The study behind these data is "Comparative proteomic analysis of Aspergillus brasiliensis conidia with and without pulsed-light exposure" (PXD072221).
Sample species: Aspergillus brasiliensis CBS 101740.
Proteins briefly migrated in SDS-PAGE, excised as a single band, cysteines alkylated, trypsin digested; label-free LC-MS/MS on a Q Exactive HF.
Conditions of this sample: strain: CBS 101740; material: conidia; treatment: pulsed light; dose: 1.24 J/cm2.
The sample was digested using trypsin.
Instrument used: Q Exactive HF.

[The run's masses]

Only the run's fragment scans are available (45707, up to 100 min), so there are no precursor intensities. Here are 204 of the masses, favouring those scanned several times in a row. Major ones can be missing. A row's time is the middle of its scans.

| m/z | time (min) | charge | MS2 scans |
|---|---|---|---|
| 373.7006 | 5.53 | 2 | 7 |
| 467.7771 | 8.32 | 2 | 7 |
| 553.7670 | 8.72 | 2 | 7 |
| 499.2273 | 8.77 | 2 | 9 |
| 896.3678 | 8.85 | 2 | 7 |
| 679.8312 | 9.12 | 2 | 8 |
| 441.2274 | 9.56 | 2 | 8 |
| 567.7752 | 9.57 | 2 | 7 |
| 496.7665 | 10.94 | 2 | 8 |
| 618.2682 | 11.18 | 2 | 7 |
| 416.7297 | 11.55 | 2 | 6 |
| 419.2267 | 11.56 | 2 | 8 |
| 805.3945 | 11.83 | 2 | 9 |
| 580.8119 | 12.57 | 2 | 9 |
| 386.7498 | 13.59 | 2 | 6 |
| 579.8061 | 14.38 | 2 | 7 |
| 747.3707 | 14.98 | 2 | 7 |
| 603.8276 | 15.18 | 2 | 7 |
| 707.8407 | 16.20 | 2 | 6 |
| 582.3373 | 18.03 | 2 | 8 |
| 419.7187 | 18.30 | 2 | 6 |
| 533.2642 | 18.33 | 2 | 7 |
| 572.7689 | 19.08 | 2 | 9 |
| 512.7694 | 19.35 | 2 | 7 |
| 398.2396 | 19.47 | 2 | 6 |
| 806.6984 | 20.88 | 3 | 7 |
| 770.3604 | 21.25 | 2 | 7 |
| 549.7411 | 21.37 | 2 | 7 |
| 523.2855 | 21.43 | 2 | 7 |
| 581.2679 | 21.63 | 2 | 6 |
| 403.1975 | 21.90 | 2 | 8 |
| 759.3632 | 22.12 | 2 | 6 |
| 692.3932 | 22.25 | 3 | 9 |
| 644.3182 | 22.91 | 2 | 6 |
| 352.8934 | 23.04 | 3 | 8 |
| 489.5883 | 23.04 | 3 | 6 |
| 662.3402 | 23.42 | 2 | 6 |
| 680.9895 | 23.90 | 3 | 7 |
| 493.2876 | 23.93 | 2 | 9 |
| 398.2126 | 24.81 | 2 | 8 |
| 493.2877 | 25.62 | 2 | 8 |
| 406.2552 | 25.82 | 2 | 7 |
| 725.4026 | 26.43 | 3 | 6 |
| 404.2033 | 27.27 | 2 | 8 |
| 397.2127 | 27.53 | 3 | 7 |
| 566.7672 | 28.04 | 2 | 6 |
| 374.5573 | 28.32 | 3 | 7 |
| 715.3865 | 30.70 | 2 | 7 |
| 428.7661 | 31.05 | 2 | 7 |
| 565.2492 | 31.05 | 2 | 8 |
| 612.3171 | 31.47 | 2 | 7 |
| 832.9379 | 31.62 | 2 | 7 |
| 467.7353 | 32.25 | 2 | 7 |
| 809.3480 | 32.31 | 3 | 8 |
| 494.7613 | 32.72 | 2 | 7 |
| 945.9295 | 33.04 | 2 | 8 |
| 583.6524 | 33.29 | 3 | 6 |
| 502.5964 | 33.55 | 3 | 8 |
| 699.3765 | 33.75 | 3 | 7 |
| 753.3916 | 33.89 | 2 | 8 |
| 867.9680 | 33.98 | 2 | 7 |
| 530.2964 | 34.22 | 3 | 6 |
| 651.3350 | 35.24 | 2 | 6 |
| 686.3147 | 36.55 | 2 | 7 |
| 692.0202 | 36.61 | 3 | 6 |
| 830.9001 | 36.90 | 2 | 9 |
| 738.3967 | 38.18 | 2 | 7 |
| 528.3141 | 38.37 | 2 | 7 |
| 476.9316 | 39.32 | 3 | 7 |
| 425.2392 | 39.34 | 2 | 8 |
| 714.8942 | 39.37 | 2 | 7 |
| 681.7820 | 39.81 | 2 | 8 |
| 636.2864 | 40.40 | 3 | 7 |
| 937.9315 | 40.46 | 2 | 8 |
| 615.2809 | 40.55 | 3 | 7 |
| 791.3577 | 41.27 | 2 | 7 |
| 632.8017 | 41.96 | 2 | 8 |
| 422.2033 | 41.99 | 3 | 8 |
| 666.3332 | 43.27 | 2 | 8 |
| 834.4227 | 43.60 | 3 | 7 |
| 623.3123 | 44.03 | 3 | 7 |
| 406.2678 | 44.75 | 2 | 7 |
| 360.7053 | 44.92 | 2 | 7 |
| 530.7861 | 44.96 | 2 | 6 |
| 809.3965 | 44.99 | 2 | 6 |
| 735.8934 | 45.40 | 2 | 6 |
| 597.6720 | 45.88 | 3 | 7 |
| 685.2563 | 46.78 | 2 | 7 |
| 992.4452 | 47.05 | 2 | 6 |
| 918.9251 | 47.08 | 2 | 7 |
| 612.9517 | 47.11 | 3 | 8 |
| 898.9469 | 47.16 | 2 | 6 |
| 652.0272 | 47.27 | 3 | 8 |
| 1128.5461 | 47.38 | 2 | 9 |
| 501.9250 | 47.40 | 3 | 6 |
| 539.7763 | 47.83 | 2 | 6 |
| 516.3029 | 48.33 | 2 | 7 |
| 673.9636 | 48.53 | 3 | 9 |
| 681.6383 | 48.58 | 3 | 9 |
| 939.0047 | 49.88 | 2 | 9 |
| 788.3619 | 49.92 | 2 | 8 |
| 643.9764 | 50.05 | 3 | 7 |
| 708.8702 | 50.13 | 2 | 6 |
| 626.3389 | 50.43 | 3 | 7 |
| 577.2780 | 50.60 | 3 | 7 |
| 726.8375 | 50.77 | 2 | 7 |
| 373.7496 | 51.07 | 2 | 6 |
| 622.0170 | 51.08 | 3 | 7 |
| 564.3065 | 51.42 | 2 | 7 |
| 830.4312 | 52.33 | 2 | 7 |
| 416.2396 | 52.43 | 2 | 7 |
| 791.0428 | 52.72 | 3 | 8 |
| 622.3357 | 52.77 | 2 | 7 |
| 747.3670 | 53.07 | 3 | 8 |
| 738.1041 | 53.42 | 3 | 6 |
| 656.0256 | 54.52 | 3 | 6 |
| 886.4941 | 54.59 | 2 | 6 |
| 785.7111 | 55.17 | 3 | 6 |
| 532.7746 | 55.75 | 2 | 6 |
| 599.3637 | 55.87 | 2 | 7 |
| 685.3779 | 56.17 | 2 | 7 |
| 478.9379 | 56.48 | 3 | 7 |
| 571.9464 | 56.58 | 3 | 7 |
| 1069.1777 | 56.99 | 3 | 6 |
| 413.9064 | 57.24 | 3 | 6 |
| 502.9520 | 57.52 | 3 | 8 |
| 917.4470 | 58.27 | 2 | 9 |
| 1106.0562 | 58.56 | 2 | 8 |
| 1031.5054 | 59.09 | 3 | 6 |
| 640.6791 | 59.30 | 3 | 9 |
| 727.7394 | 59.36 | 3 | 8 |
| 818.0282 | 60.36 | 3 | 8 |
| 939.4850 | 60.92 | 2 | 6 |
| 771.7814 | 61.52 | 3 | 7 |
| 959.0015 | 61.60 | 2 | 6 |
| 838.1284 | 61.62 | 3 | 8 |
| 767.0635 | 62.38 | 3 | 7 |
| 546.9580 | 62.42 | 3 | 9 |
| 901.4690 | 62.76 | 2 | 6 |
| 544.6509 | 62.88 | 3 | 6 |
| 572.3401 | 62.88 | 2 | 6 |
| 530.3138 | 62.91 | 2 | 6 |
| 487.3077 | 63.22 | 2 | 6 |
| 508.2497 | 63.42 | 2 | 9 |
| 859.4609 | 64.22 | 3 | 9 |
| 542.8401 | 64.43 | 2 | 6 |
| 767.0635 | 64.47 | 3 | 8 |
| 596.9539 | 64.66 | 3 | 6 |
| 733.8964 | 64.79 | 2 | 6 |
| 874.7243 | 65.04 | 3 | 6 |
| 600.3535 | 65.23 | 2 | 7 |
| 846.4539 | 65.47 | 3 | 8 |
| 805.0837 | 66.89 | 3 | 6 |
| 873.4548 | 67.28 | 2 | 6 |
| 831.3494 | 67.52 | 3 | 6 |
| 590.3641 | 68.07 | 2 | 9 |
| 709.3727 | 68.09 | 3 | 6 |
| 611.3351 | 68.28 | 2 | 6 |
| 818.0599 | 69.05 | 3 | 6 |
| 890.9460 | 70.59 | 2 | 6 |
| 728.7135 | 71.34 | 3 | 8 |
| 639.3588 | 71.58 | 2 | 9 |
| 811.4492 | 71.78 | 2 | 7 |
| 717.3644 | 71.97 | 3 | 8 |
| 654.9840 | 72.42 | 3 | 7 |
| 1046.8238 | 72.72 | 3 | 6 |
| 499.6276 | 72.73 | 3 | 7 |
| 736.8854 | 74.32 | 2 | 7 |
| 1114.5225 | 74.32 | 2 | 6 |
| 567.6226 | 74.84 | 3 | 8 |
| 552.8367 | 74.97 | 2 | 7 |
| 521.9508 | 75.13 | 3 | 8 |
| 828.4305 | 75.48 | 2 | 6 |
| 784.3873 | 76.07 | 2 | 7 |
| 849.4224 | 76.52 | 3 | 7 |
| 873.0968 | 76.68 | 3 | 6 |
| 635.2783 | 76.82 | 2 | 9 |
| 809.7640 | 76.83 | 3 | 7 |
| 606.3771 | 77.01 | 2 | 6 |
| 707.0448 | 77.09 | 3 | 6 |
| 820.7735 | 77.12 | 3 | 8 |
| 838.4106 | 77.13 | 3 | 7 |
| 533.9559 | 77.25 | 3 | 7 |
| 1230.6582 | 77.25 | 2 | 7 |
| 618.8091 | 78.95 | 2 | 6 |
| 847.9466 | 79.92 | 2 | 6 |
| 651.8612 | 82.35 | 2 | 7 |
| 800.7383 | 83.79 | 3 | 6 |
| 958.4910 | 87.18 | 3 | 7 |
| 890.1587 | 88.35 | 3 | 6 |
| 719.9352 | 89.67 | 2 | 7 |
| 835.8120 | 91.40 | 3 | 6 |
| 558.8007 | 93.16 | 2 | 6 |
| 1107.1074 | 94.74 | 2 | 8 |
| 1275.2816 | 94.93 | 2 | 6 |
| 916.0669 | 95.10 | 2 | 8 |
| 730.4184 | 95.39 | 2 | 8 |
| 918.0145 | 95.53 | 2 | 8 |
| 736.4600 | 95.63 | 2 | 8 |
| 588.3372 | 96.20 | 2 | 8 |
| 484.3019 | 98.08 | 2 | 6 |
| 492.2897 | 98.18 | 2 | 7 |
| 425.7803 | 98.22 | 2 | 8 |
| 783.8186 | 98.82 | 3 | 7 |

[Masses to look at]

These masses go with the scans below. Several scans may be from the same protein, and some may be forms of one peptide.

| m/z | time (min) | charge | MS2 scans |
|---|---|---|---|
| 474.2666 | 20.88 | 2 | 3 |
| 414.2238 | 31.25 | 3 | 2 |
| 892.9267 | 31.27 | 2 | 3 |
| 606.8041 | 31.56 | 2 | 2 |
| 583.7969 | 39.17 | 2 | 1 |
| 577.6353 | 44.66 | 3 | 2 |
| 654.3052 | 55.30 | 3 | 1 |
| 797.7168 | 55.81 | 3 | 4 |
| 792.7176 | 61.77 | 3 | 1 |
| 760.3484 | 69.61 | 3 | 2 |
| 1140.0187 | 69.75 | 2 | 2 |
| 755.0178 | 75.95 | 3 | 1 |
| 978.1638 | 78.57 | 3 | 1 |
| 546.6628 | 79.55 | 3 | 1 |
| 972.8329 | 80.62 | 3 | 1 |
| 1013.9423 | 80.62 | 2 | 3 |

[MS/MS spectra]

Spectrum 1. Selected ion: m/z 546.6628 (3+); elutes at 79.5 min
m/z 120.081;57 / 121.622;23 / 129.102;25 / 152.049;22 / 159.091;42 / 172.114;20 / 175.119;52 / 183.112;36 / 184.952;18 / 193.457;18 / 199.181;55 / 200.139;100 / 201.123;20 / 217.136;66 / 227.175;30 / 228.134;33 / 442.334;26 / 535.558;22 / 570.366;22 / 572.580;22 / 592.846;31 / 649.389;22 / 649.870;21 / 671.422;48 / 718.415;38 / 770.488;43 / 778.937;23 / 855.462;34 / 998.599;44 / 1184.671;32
Interpretation: NIIIWDIVTGKPLR
Conf.: confident, 99%
Protein: Eukaryotic translation initiation factor 3 subunit B (PRT1, A0A1L9UT52)
Labelled peaks: 200.139 (a(2)) | 199.181 (int(II-CO)) | 175.119 (y(1)) | 671.422 (y(6)) | 998.599 (y(9)) | 770.488 (y(7)) | 159.091 (immonium W) | 183.112 (int(VT-H2O)) | 228.134 (b(2)) | 1184.671 (y(10)) | 592.846 (y(10)(2+)) | 227.175 (int(II)) | 649.389 (y(11)(2+)) | 570.366 (y(5)) | 201.123 (int(VT))

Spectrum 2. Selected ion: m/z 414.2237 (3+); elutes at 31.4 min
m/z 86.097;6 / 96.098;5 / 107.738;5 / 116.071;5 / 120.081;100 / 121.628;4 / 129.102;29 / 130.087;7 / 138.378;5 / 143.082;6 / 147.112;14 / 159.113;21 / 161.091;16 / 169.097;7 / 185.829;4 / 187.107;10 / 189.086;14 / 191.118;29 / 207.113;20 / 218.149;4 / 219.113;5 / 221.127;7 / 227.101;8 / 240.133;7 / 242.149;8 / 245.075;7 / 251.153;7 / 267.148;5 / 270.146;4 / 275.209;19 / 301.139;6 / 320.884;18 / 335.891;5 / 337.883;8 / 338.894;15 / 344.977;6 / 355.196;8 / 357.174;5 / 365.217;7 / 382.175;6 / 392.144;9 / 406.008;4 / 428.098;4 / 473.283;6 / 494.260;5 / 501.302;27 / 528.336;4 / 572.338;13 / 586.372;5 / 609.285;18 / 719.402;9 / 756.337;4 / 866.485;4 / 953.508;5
Interpretation: TSVSFFAPEKK
Conf.: confident, 99%
Protein: Eukaryotic translation initiation factor 3 subunit B (PRT1, A0A1L9UT52)
Labelled peaks: 120.081 (immonium F) | 191.118 (int(FA-CO)) | 129.102 (y(1)-H2O) | 501.302 (y(4)) | 159.113 (int(SV-CO)) | 275.209 (y(2)) | 161.091 (a(2)) | 147.112 (y(1)) | 189.086 (b(2)) | 572.338 (y(5)) | 187.107 (int(SV)) | 719.402 (y(6)) | 242.149 (y(4)-H2O(2+)) | 355.196 (int(PEK)) | 227.101 (int(PE)) | 251.153 (y(4)(2+)) | 169.097 (int(AP)) | 130.087 (y(1)-NH3) | 382.175 (int(SFF)) | 219.113 (int(FA)) | 357.174 (b(4)-H2O) | 953.508 (y(8)) | 866.485 (y(7)) | 270.146 (b(3)-H2O)

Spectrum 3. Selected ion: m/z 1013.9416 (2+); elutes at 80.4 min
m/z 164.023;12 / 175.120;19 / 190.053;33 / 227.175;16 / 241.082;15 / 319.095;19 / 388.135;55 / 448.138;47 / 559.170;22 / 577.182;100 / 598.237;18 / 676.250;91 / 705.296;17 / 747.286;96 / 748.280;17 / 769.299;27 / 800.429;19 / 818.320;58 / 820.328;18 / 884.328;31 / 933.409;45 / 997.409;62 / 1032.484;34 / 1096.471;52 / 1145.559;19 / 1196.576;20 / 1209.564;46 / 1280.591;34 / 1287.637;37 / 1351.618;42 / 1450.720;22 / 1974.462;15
Interpretation: [+42.0106]-M[+15.9949]EEEVAALVIDNGSGM[+15.9949]C[+57.0215]K
Conf.: confident, 99%
Protein: Actin, gamma (ASPBRDRAFT_46489, A0A1L9UBY1)
Labelled peaks: 577.182 (b(4)) | 747.286 (b(6)) | 676.250 (b(5)) | 997.409 (y(9)) | 818.320 (b(7)) | 388.135 (int(EEE)) | 1096.471 (y(10)) | 448.138 (b(3)) | 1209.564 (y(11)) | 933.409 (y(9)-CH4SO) | 1351.618 (y(13)) | 1287.637 (y(13)-CH4SO) | 1032.484 (y(10)-CH4SO) | 1280.591 (y(12)) | 190.053 (b(1)) | 884.328 (y(8)) | 769.299 (y(7)) | 559.170 (b(4)-H2O) | 1450.720 (y(14)) | 319.095 (b(2)) | 1145.559 (y(11)-CH4SO) | 820.328 (y(8)-CH4SO) | 598.237 (y(5)) | 705.296 (y(7)-CH4SO)

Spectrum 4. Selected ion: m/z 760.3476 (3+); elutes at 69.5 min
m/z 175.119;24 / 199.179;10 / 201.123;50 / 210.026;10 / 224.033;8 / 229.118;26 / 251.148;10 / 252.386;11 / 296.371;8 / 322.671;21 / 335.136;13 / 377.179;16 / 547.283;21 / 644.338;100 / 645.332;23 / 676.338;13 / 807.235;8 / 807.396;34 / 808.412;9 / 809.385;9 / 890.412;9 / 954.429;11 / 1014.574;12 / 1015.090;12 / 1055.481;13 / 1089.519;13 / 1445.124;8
Interpretation: DLYGNIVM[+15.9949]SGGTTM[+15.9949]YPGISDR
Conf.: probable, 90%
Protein: Actin, gamma (ASPBRDRAFT_46489, A0A1L9UBY1)
Labelled peaks: 644.338 (y(6)) | 201.123 (a(2)) | 807.396 (y(7)) | 229.118 (b(2)) | 175.119 (y(1)) | 547.283 (y(5)) | 322.671 (y(6)(2+)) | 377.179 (y(3)) | 335.136 (int(YGN)) | 1055.481 (y(9)) | 676.338 (b(6)) | 954.429 (y(8))

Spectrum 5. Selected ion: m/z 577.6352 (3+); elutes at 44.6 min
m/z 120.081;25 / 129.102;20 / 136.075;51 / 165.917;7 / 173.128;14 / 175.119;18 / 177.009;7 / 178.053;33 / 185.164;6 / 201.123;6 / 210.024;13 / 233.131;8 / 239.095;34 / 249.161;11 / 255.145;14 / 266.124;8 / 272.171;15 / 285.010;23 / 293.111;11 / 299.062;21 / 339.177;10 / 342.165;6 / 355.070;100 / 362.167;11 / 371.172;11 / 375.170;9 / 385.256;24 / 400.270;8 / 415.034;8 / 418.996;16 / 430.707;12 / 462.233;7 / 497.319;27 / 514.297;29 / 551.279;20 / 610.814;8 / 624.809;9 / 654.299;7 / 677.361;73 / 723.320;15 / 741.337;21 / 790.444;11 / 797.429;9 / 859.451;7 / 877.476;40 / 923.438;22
Interpretation: M[+15.9949]LQHQSISIYELPR
Conf.: confident, 99%
Protein: Eukaryotic translation initiation factor 3 subunit B (PRT1, A0A1L9UT52)
Labelled peaks: 677.361 (y(5)) | 136.075 (immonium Y) | 877.476 (y(7)) | 514.297 (y(4)) | 385.256 (y(3)) | 923.438 (b(8)-H2O) | 741.337 (b(6)) | 175.119 (y(1)) | 272.171 (y(2)) | 723.320 (b(6)-H2O) | 255.145 (y(2)-NH3) | 173.128 (int(SI-CO)) | 371.172 (b(6)(2+)) | 293.111 (int(YE)) | 790.444 (y(6)) | 362.167 (b(6)-H2O(2+)) | 266.124 (int(QH)) | 233.131 (a(2)) | 654.299 (b(5)) | 201.123 (int(SI))

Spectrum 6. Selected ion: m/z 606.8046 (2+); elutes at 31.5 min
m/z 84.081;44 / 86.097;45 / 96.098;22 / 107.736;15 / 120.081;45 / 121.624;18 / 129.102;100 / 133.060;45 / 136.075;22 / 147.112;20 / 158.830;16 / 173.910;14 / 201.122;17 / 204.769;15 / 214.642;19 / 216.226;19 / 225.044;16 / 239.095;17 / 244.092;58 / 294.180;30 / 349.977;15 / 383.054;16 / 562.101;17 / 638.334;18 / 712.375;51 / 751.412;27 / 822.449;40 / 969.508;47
Interpretation: DQFALYRGDK
Conf.: confident, 99%
Protein: Eukaryotic translation initiation factor 3 subunit B (PRT1, A0A1L9UT52)
Labelled peaks: 129.102 (y(1)-H2O) | 244.092 (b(2)) | 969.508 (y(8)) | 120.081 (immonium F) | 86.097 (immonium L/I) | 84.081 (immonium K-NH3) | 822.449 (y(7)) | 751.412 (y(6)) | 136.075 (immonium Y) | 147.112 (y(1)) | 638.334 (y(5))

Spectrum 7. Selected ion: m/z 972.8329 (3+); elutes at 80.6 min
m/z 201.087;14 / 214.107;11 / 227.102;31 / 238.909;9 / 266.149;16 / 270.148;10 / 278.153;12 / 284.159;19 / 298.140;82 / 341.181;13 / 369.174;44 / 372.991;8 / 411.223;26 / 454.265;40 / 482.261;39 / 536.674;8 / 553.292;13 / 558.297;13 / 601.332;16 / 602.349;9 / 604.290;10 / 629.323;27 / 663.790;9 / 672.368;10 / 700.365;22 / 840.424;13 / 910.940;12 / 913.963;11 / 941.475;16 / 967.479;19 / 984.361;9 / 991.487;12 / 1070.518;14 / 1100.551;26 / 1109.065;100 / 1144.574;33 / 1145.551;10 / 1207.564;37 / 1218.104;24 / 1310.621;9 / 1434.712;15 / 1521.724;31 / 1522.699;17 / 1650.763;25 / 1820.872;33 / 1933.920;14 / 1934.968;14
Interpretation: APEALFAPSVLGLESGGIHETTFNSIMK
Conf.: confident, 99%
Protein: Actin, gamma (ASPBRDRAFT_46489, A0A1L9UBY1)
Labelled peaks: 1109.065 (y(21)(2+)) | 298.140 (b(3)) | 369.174 (b(4)) | 454.265 (a(5)) | 482.261 (b(5)) | 1207.564 (y(10)) | 1144.574 (y(22)(2+)) | 1820.872 (y(17)) | 1521.724 (y(14)) | 227.102 (int(PE)) | 629.323 (b(6)) | 1100.551 (y(21)-NH3(2+)) | 411.223 (int(PEAL)) | 1650.763 (y(15)) | 1218.104 (y(23)(2+)) | 700.365 (b(7)) | 284.159 (int(PSV)) | 967.479 (y(18)(2+)) | 266.149 (int(PSV-H2O)) | 601.332 (a(6)) | 941.475 (y(8)) | 1434.712 (y(13)) | 201.087 (int(EA)) | 1933.920 (y(18)) | 1070.518 (y(9)) | 840.424 (y(7)) | 341.181 (a(4)) | 278.153 (y(2)) | 910.940 (y(17)(2+)) | 672.368 (a(7)) | 270.148 (a(3)) | 604.290 (y(10)(2+))

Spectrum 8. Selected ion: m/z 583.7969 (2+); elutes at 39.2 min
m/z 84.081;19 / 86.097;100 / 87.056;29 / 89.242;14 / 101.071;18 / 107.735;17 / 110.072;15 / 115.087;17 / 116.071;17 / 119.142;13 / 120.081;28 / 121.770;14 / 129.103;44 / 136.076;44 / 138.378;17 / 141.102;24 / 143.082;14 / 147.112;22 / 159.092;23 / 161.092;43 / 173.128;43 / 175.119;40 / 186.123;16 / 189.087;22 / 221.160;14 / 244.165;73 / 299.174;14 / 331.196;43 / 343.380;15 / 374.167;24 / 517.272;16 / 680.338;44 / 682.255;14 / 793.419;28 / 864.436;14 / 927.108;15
Interpretation: TSNAIYWSPK
Conf.: confident, 99%
Protein: Eukaryotic translation initiation factor 3 subunit B (PRT1, A0A1L9UT52)
Labelled peaks: 86.097 (immonium L/I) | 244.165 (y(2)) | 680.338 (y(5)) | 136.076 (immonium Y) | 129.103 (y(1)-H2O) | 161.092 (a(2)) | 331.196 (y(3)) | 87.056 (immonium N) | 793.419 (y(6)) | 374.167 (b(4)) | 159.092 (immonium W) | 147.112 (y(1)) | 189.087 (b(2)) | 84.081 (immonium K-NH3) | 517.272 (y(4))

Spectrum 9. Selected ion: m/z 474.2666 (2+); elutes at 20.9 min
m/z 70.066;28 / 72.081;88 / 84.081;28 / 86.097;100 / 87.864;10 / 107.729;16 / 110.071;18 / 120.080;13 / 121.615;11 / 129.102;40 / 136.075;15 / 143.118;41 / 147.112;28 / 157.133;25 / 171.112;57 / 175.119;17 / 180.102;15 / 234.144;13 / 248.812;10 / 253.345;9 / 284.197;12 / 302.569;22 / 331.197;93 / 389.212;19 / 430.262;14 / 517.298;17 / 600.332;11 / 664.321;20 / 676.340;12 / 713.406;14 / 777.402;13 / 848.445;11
Interpretation: VALM[+15.9949]SVPSK
Conf.: confident, 99%
Protein: Eukaryotic translation initiation factor 3 subunit B (PRT1, A0A1L9UT52)
Labelled peaks: 86.097 (immonium L/I) | 331.197 (y(3)) | 72.081 (immonium V) | 171.112 (b(2)) | 143.118 (a(2)) | 129.102 (y(1)-H2O) | 70.066 (immonium P) | 84.081 (immonium K-NH3) | 147.112 (y(1)) | 664.321 (y(6)) | 389.212 (y(7)(2+)) | 517.298 (y(5)) | 430.262 (y(4)) | 234.144 (y(2)) | 777.402 (y(7)) | 284.197 (b(3)) | 600.332 (y(6)-CH4SO) | 848.445 (y(8))

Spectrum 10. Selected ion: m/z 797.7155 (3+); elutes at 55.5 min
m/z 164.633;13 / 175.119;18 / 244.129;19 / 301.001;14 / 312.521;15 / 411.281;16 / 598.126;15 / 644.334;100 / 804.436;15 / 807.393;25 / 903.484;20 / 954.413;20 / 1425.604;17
Against scan 4, the neutral mass is about 112.10 Da heavier. The peaks in common include that scan's y(1), y(6) and y(7).
Interpretation: KDLYGNIVMSGGTTM[+15.9949]YPGISDR
Conf.: possible, 55%
Other candidates: KDLYGNIVM[+15.9949]SGGTTMYPGISDR, unlikely, 35%
Protein: Actin, gamma (ASPBRDRAFT_46489, A0A1L9UBY1)
Labelled peaks (top candidate): 644.334 (y(6)) | 807.393 (y(7)) | 903.484 (b(8)) | 244.129 (b(2)) | 175.119 (y(1)) | 804.436 (b(7))

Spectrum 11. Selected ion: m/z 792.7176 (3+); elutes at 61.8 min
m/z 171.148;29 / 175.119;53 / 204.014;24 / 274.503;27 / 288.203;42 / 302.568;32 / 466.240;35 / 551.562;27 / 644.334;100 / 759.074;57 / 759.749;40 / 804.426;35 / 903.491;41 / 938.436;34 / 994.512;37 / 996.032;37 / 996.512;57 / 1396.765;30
Interpretation: KDLYGNIVMSGGTTMYPGISDR at M+1
Conf.: possible, 60%
Protein: Actin, gamma (ASPBRDRAFT_46489, A0A1L9UBY1), if the peptide is right
Labelled peaks: 644.334 (y(6)) | 175.119 (y(1)) | 903.491 (b(8)) | 804.426 (b(7)) | 938.436 (y(8))

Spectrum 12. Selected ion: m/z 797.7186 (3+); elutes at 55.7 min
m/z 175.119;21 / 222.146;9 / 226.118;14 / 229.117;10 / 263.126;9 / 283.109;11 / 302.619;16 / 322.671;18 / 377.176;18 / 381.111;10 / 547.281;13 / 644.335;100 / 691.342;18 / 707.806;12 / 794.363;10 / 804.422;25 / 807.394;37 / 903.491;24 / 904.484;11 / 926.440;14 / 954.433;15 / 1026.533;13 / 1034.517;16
Relative to scan 4, the neutral mass is about 112.11 Da heavier. The peaks in common include scan 4's y(1), y(3), y(5), y(6), y(6)(2+), y(7) and y(8).
Interpretation: KDLYGNIVMSGGTTM[+15.9949]YPGISDR
Conf.: probable, 85%
Protein: Actin, gamma (ASPBRDRAFT_46489, A0A1L9UBY1)
Labelled peaks: 644.335 (y(6)) | 807.394 (y(7)) | 804.422 (b(7)) | 903.491 (b(8)) | 175.119 (y(1)) | 322.671 (y(6)(2+)) | 691.342 (b(6)) | 377.176 (y(3)) | 954.433 (y(8)) | 226.118 (b(2)-H2O) | 547.281 (y(5)) | 794.363 (y(15)(2+)) | 229.117 (int(DL))

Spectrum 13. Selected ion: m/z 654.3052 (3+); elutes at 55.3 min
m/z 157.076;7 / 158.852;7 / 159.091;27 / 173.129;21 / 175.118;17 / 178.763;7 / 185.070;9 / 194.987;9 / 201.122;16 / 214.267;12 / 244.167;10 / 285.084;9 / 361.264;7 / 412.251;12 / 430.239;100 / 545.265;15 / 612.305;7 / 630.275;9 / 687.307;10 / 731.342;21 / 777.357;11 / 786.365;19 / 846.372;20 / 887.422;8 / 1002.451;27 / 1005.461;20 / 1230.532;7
Interpretation: TVEHYGVTDIDWDPTGR
Conf.: confident, 99%
Protein: Eukaryotic translation initiation factor 3 subunit B (PRT1, A0A1L9UT52)
Labelled peaks: 430.239 (y(4)) | 1002.451 (b(9)) | 159.091 (immonium W) | 731.342 (y(6)) | 173.129 (a(2)) | 846.372 (y(7)) | 175.118 (y(1)) | 201.122 (b(2)) | 545.265 (y(5)) | 687.307 (b(6)) | 887.422 (b(8))

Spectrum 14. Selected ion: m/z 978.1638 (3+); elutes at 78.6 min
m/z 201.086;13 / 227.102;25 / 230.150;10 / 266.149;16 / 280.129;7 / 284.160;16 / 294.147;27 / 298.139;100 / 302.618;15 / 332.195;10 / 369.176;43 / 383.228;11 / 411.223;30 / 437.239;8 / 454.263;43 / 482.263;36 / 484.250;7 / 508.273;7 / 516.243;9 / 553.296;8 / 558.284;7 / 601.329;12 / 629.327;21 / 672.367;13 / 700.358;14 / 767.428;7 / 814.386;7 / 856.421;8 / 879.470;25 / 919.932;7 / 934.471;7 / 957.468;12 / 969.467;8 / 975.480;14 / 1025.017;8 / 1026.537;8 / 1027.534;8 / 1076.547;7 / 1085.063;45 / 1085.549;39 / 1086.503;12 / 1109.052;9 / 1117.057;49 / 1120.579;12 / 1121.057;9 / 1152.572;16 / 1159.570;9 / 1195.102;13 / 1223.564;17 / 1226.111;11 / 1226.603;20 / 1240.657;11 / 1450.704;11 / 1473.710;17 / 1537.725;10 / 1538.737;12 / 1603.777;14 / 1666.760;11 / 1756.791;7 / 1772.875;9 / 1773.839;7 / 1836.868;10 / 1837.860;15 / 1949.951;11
Compared with scan 7, this peptide measures about 15.99 Da heavier. The peaks in common include scan 7's b(3), b(4), b(5), b(6) and b(7). Moved by the same mass: scan 7's y(2) to 294.147, y(7) to 856.421, y(8) to 957.468, y(9) to 1086.503, y(10) to 1223.564.
Interpretation: APEALFAPSVLGLESGGIHETTFNSIM[+15.9949]K
Conf.: confident, 99%
Protein: Actin, gamma (ASPBRDRAFT_46489, A0A1L9UBY1)
Labelled peaks: 298.139 (b(3)) | 1117.057 (y(21)(2+)) | 1085.063 (y(21)-CH4SO(2+)) | 454.263 (a(5)) | 369.176 (b(4)) | 482.263 (b(5)) | 411.223 (int(PEAL)) | 294.147 (y(2)) | 227.102 (int(PE)) | 629.327 (b(6)) | 1226.603 (y(23)(2+) iso1) | 1223.564 (y(10)) | 284.160 (int(PSV)) | 266.149 (int(PSV-H2O)) | 1152.572 (y(22)(2+)) | 1837.860 (y(17) iso1) | 975.480 (y(18)(2+)) | 700.358 (b(7)) | 672.367 (a(7)) | 201.086 (int(EA)) | 601.329 (a(6)) | 1086.503 (y(9)) | 1120.579 (y(22)-CH4SO(2+)) | 1538.737 (y(14) iso1) | 957.468 (y(8)) | 1666.760 (y(15)) | 1949.951 (y(18)) | 1450.704 (y(13)) | 1226.111 (y(23)(2+)) | 332.195 (int(ALF)) | 1836.868 (y(17)) | 1537.725 (y(14)) | 230.150 (y(2)-CH4SO) | 1772.875 (y(17)-CH4SO) | 1159.570 (y(10)-CH4SO) | 856.421 (y(7)) | 1025.017 (y(19)(2+)) | 280.129 (b(3)-H2O)

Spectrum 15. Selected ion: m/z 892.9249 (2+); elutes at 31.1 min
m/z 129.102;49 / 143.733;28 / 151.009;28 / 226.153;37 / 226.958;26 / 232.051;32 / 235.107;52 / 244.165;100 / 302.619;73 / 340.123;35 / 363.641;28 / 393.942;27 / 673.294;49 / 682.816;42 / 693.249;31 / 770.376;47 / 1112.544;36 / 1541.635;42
Interpretation: SFVSHDLTAGPGGEGEPK
Conf.: probable, 90%
Protein: Eukaryotic translation initiation factor 3 subunit B (PRT1, A0A1L9UT52)
Labelled peaks: 244.165 (y(2)) | 235.107 (b(2)) | 129.102 (y(1)-H2O) | 673.294 (b(6)) | 770.376 (y(8)) | 682.816 (y(14)(2+)) | 226.153 (y(2)-H2O) | 1112.544 (b(11)) | 340.123 (int(SHD))

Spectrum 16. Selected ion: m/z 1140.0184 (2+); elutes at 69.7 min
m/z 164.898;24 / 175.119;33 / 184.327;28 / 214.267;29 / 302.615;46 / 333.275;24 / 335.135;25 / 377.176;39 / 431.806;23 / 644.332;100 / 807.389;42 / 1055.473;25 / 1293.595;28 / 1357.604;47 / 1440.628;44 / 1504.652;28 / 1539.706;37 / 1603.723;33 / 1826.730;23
Same neutral mass as scan 4, at another charge and at about the same time. The peaks in common include scan 4's y(1), y(3), y(6), y(7) and y(9).
Interpretation: DLYGNIVM[+15.9949]SGGTTM[+15.9949]YPGISDR
Conf.: probable, 90%
Protein: Actin, gamma (ASPBRDRAFT_46489, A0A1L9UBY1)
Labelled peaks: 644.332 (y(6)) | 1357.604 (y(13)) | 1440.628 (y(14)-CH4SO) | 807.389 (y(7)) | 377.176 (y(3)) | 1539.706 (y(15)-CH4SO) | 175.119 (y(1)) | 1603.723 (y(15)) | 1293.595 (y(13)-CH4SO) | 1504.652 (y(14)) | 335.135 (int(YGN)) | 1055.473 (y(9))

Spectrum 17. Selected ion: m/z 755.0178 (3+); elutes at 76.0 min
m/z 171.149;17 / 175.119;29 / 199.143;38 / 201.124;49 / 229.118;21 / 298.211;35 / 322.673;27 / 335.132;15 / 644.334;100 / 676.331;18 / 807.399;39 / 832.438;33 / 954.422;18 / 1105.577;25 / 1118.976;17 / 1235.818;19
Relative to scan 4, this peptide measures about 15.99 Da lighter. Shared peaks include scan 4's b(2), b(6), y(1), y(6), y(6)(2+) and y(7).
Interpretation: DLYGNIVMSGGTTM[+15.9949]YPGISDR
Conf.: likely, 80%
Other candidates: DLYGNIVM[+15.9949]SGGTTMYPGISDR, unlikely, 10%
Protein: Actin, gamma (ASPBRDRAFT_46489, A0A1L9UBY1)
Labelled peaks (top candidate): 644.334 (y(6)) | 201.124 (a(2)) | 807.399 (y(7)) | 175.119 (y(1)) | 322.673 (y(6)(2+)) | 229.118 (b(2)) | 676.331 (b(6)) | 335.132 (int(YGN))

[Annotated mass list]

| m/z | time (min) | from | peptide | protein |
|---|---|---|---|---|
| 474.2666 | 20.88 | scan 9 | VALM[+15.9949]SVPSK | PRT1 |
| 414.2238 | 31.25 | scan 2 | TSVSFFAPEKK | PRT1 |
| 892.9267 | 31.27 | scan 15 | SFVSHDLTAGPGGEGEPK | PRT1 |
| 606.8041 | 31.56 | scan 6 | DQFALYRGDK | PRT1 |
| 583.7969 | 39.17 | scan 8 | TSNAIYWSPK | PRT1 |
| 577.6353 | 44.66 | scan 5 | M[+15.9949]LQHQSISIYELPR | PRT1 |
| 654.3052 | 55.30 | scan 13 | TVEHYGVTDIDWDPTGR | PRT1 |
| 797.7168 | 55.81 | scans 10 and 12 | KDLYGNIVMSGGTTM[+15.9949]YPGISDR | Actin, gamma (A0A1L9UBY1) |
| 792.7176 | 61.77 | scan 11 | KDLYGNIVMSGGTTMYPGISDR at M+1 (uncertain) | Actin, gamma (A0A1L9UBY1), if the peptide is right |
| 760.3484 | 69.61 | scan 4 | DLYGNIVM[+15.9949]SGGTTM[+15.9949]YPGISDR | Actin, gamma (A0A1L9UBY1) |
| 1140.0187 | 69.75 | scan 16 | DLYGNIVM[+15.9949]SGGTTM[+15.9949]YPGISDR | Actin, gamma (A0A1L9UBY1) |
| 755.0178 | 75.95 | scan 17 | DLYGNIVMSGGTTM[+15.9949]YPGISDR (site uncertain) | Actin, gamma (A0A1L9UBY1) |
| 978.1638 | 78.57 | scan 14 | APEALFAPSVLGLESGGIHETTFNSIM[+15.9949]K | Actin, gamma (A0A1L9UBY1) |
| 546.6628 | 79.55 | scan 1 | NIIIWDIVTGKPLR | PRT1 |
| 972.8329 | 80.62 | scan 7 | APEALFAPSVLGLESGGIHETTFNSIMK | Actin, gamma (A0A1L9UBY1) |
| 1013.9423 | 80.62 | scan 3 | [+42.0106]-M[+15.9949]EEEVAALVIDNGSGM[+15.9949]C[+57.0215]K | Actin, gamma (A0A1L9UBY1) |

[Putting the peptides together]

- Scans 1, 2, 5, 6, 8, 9, 13 and 15: 8 peptides of Eukaryotic translation initiation factor 3 subunit B (PRT1, A0A1L9UT52). These scans cover residues 165-174, 273-304, 324-337, 387-395, 490-500, 517-526 and 570-586 of its 740 residues.
- Scans 3, 4, 7, 10, 12, 14, 16 and 17: 4 peptides of Actin, gamma (ASPBRDRAFT_46489, A0A1L9UBY1). These scans cover residues 1-18, 257-284 and 291-312 of its 375 residues. Scan 11 may belong here too.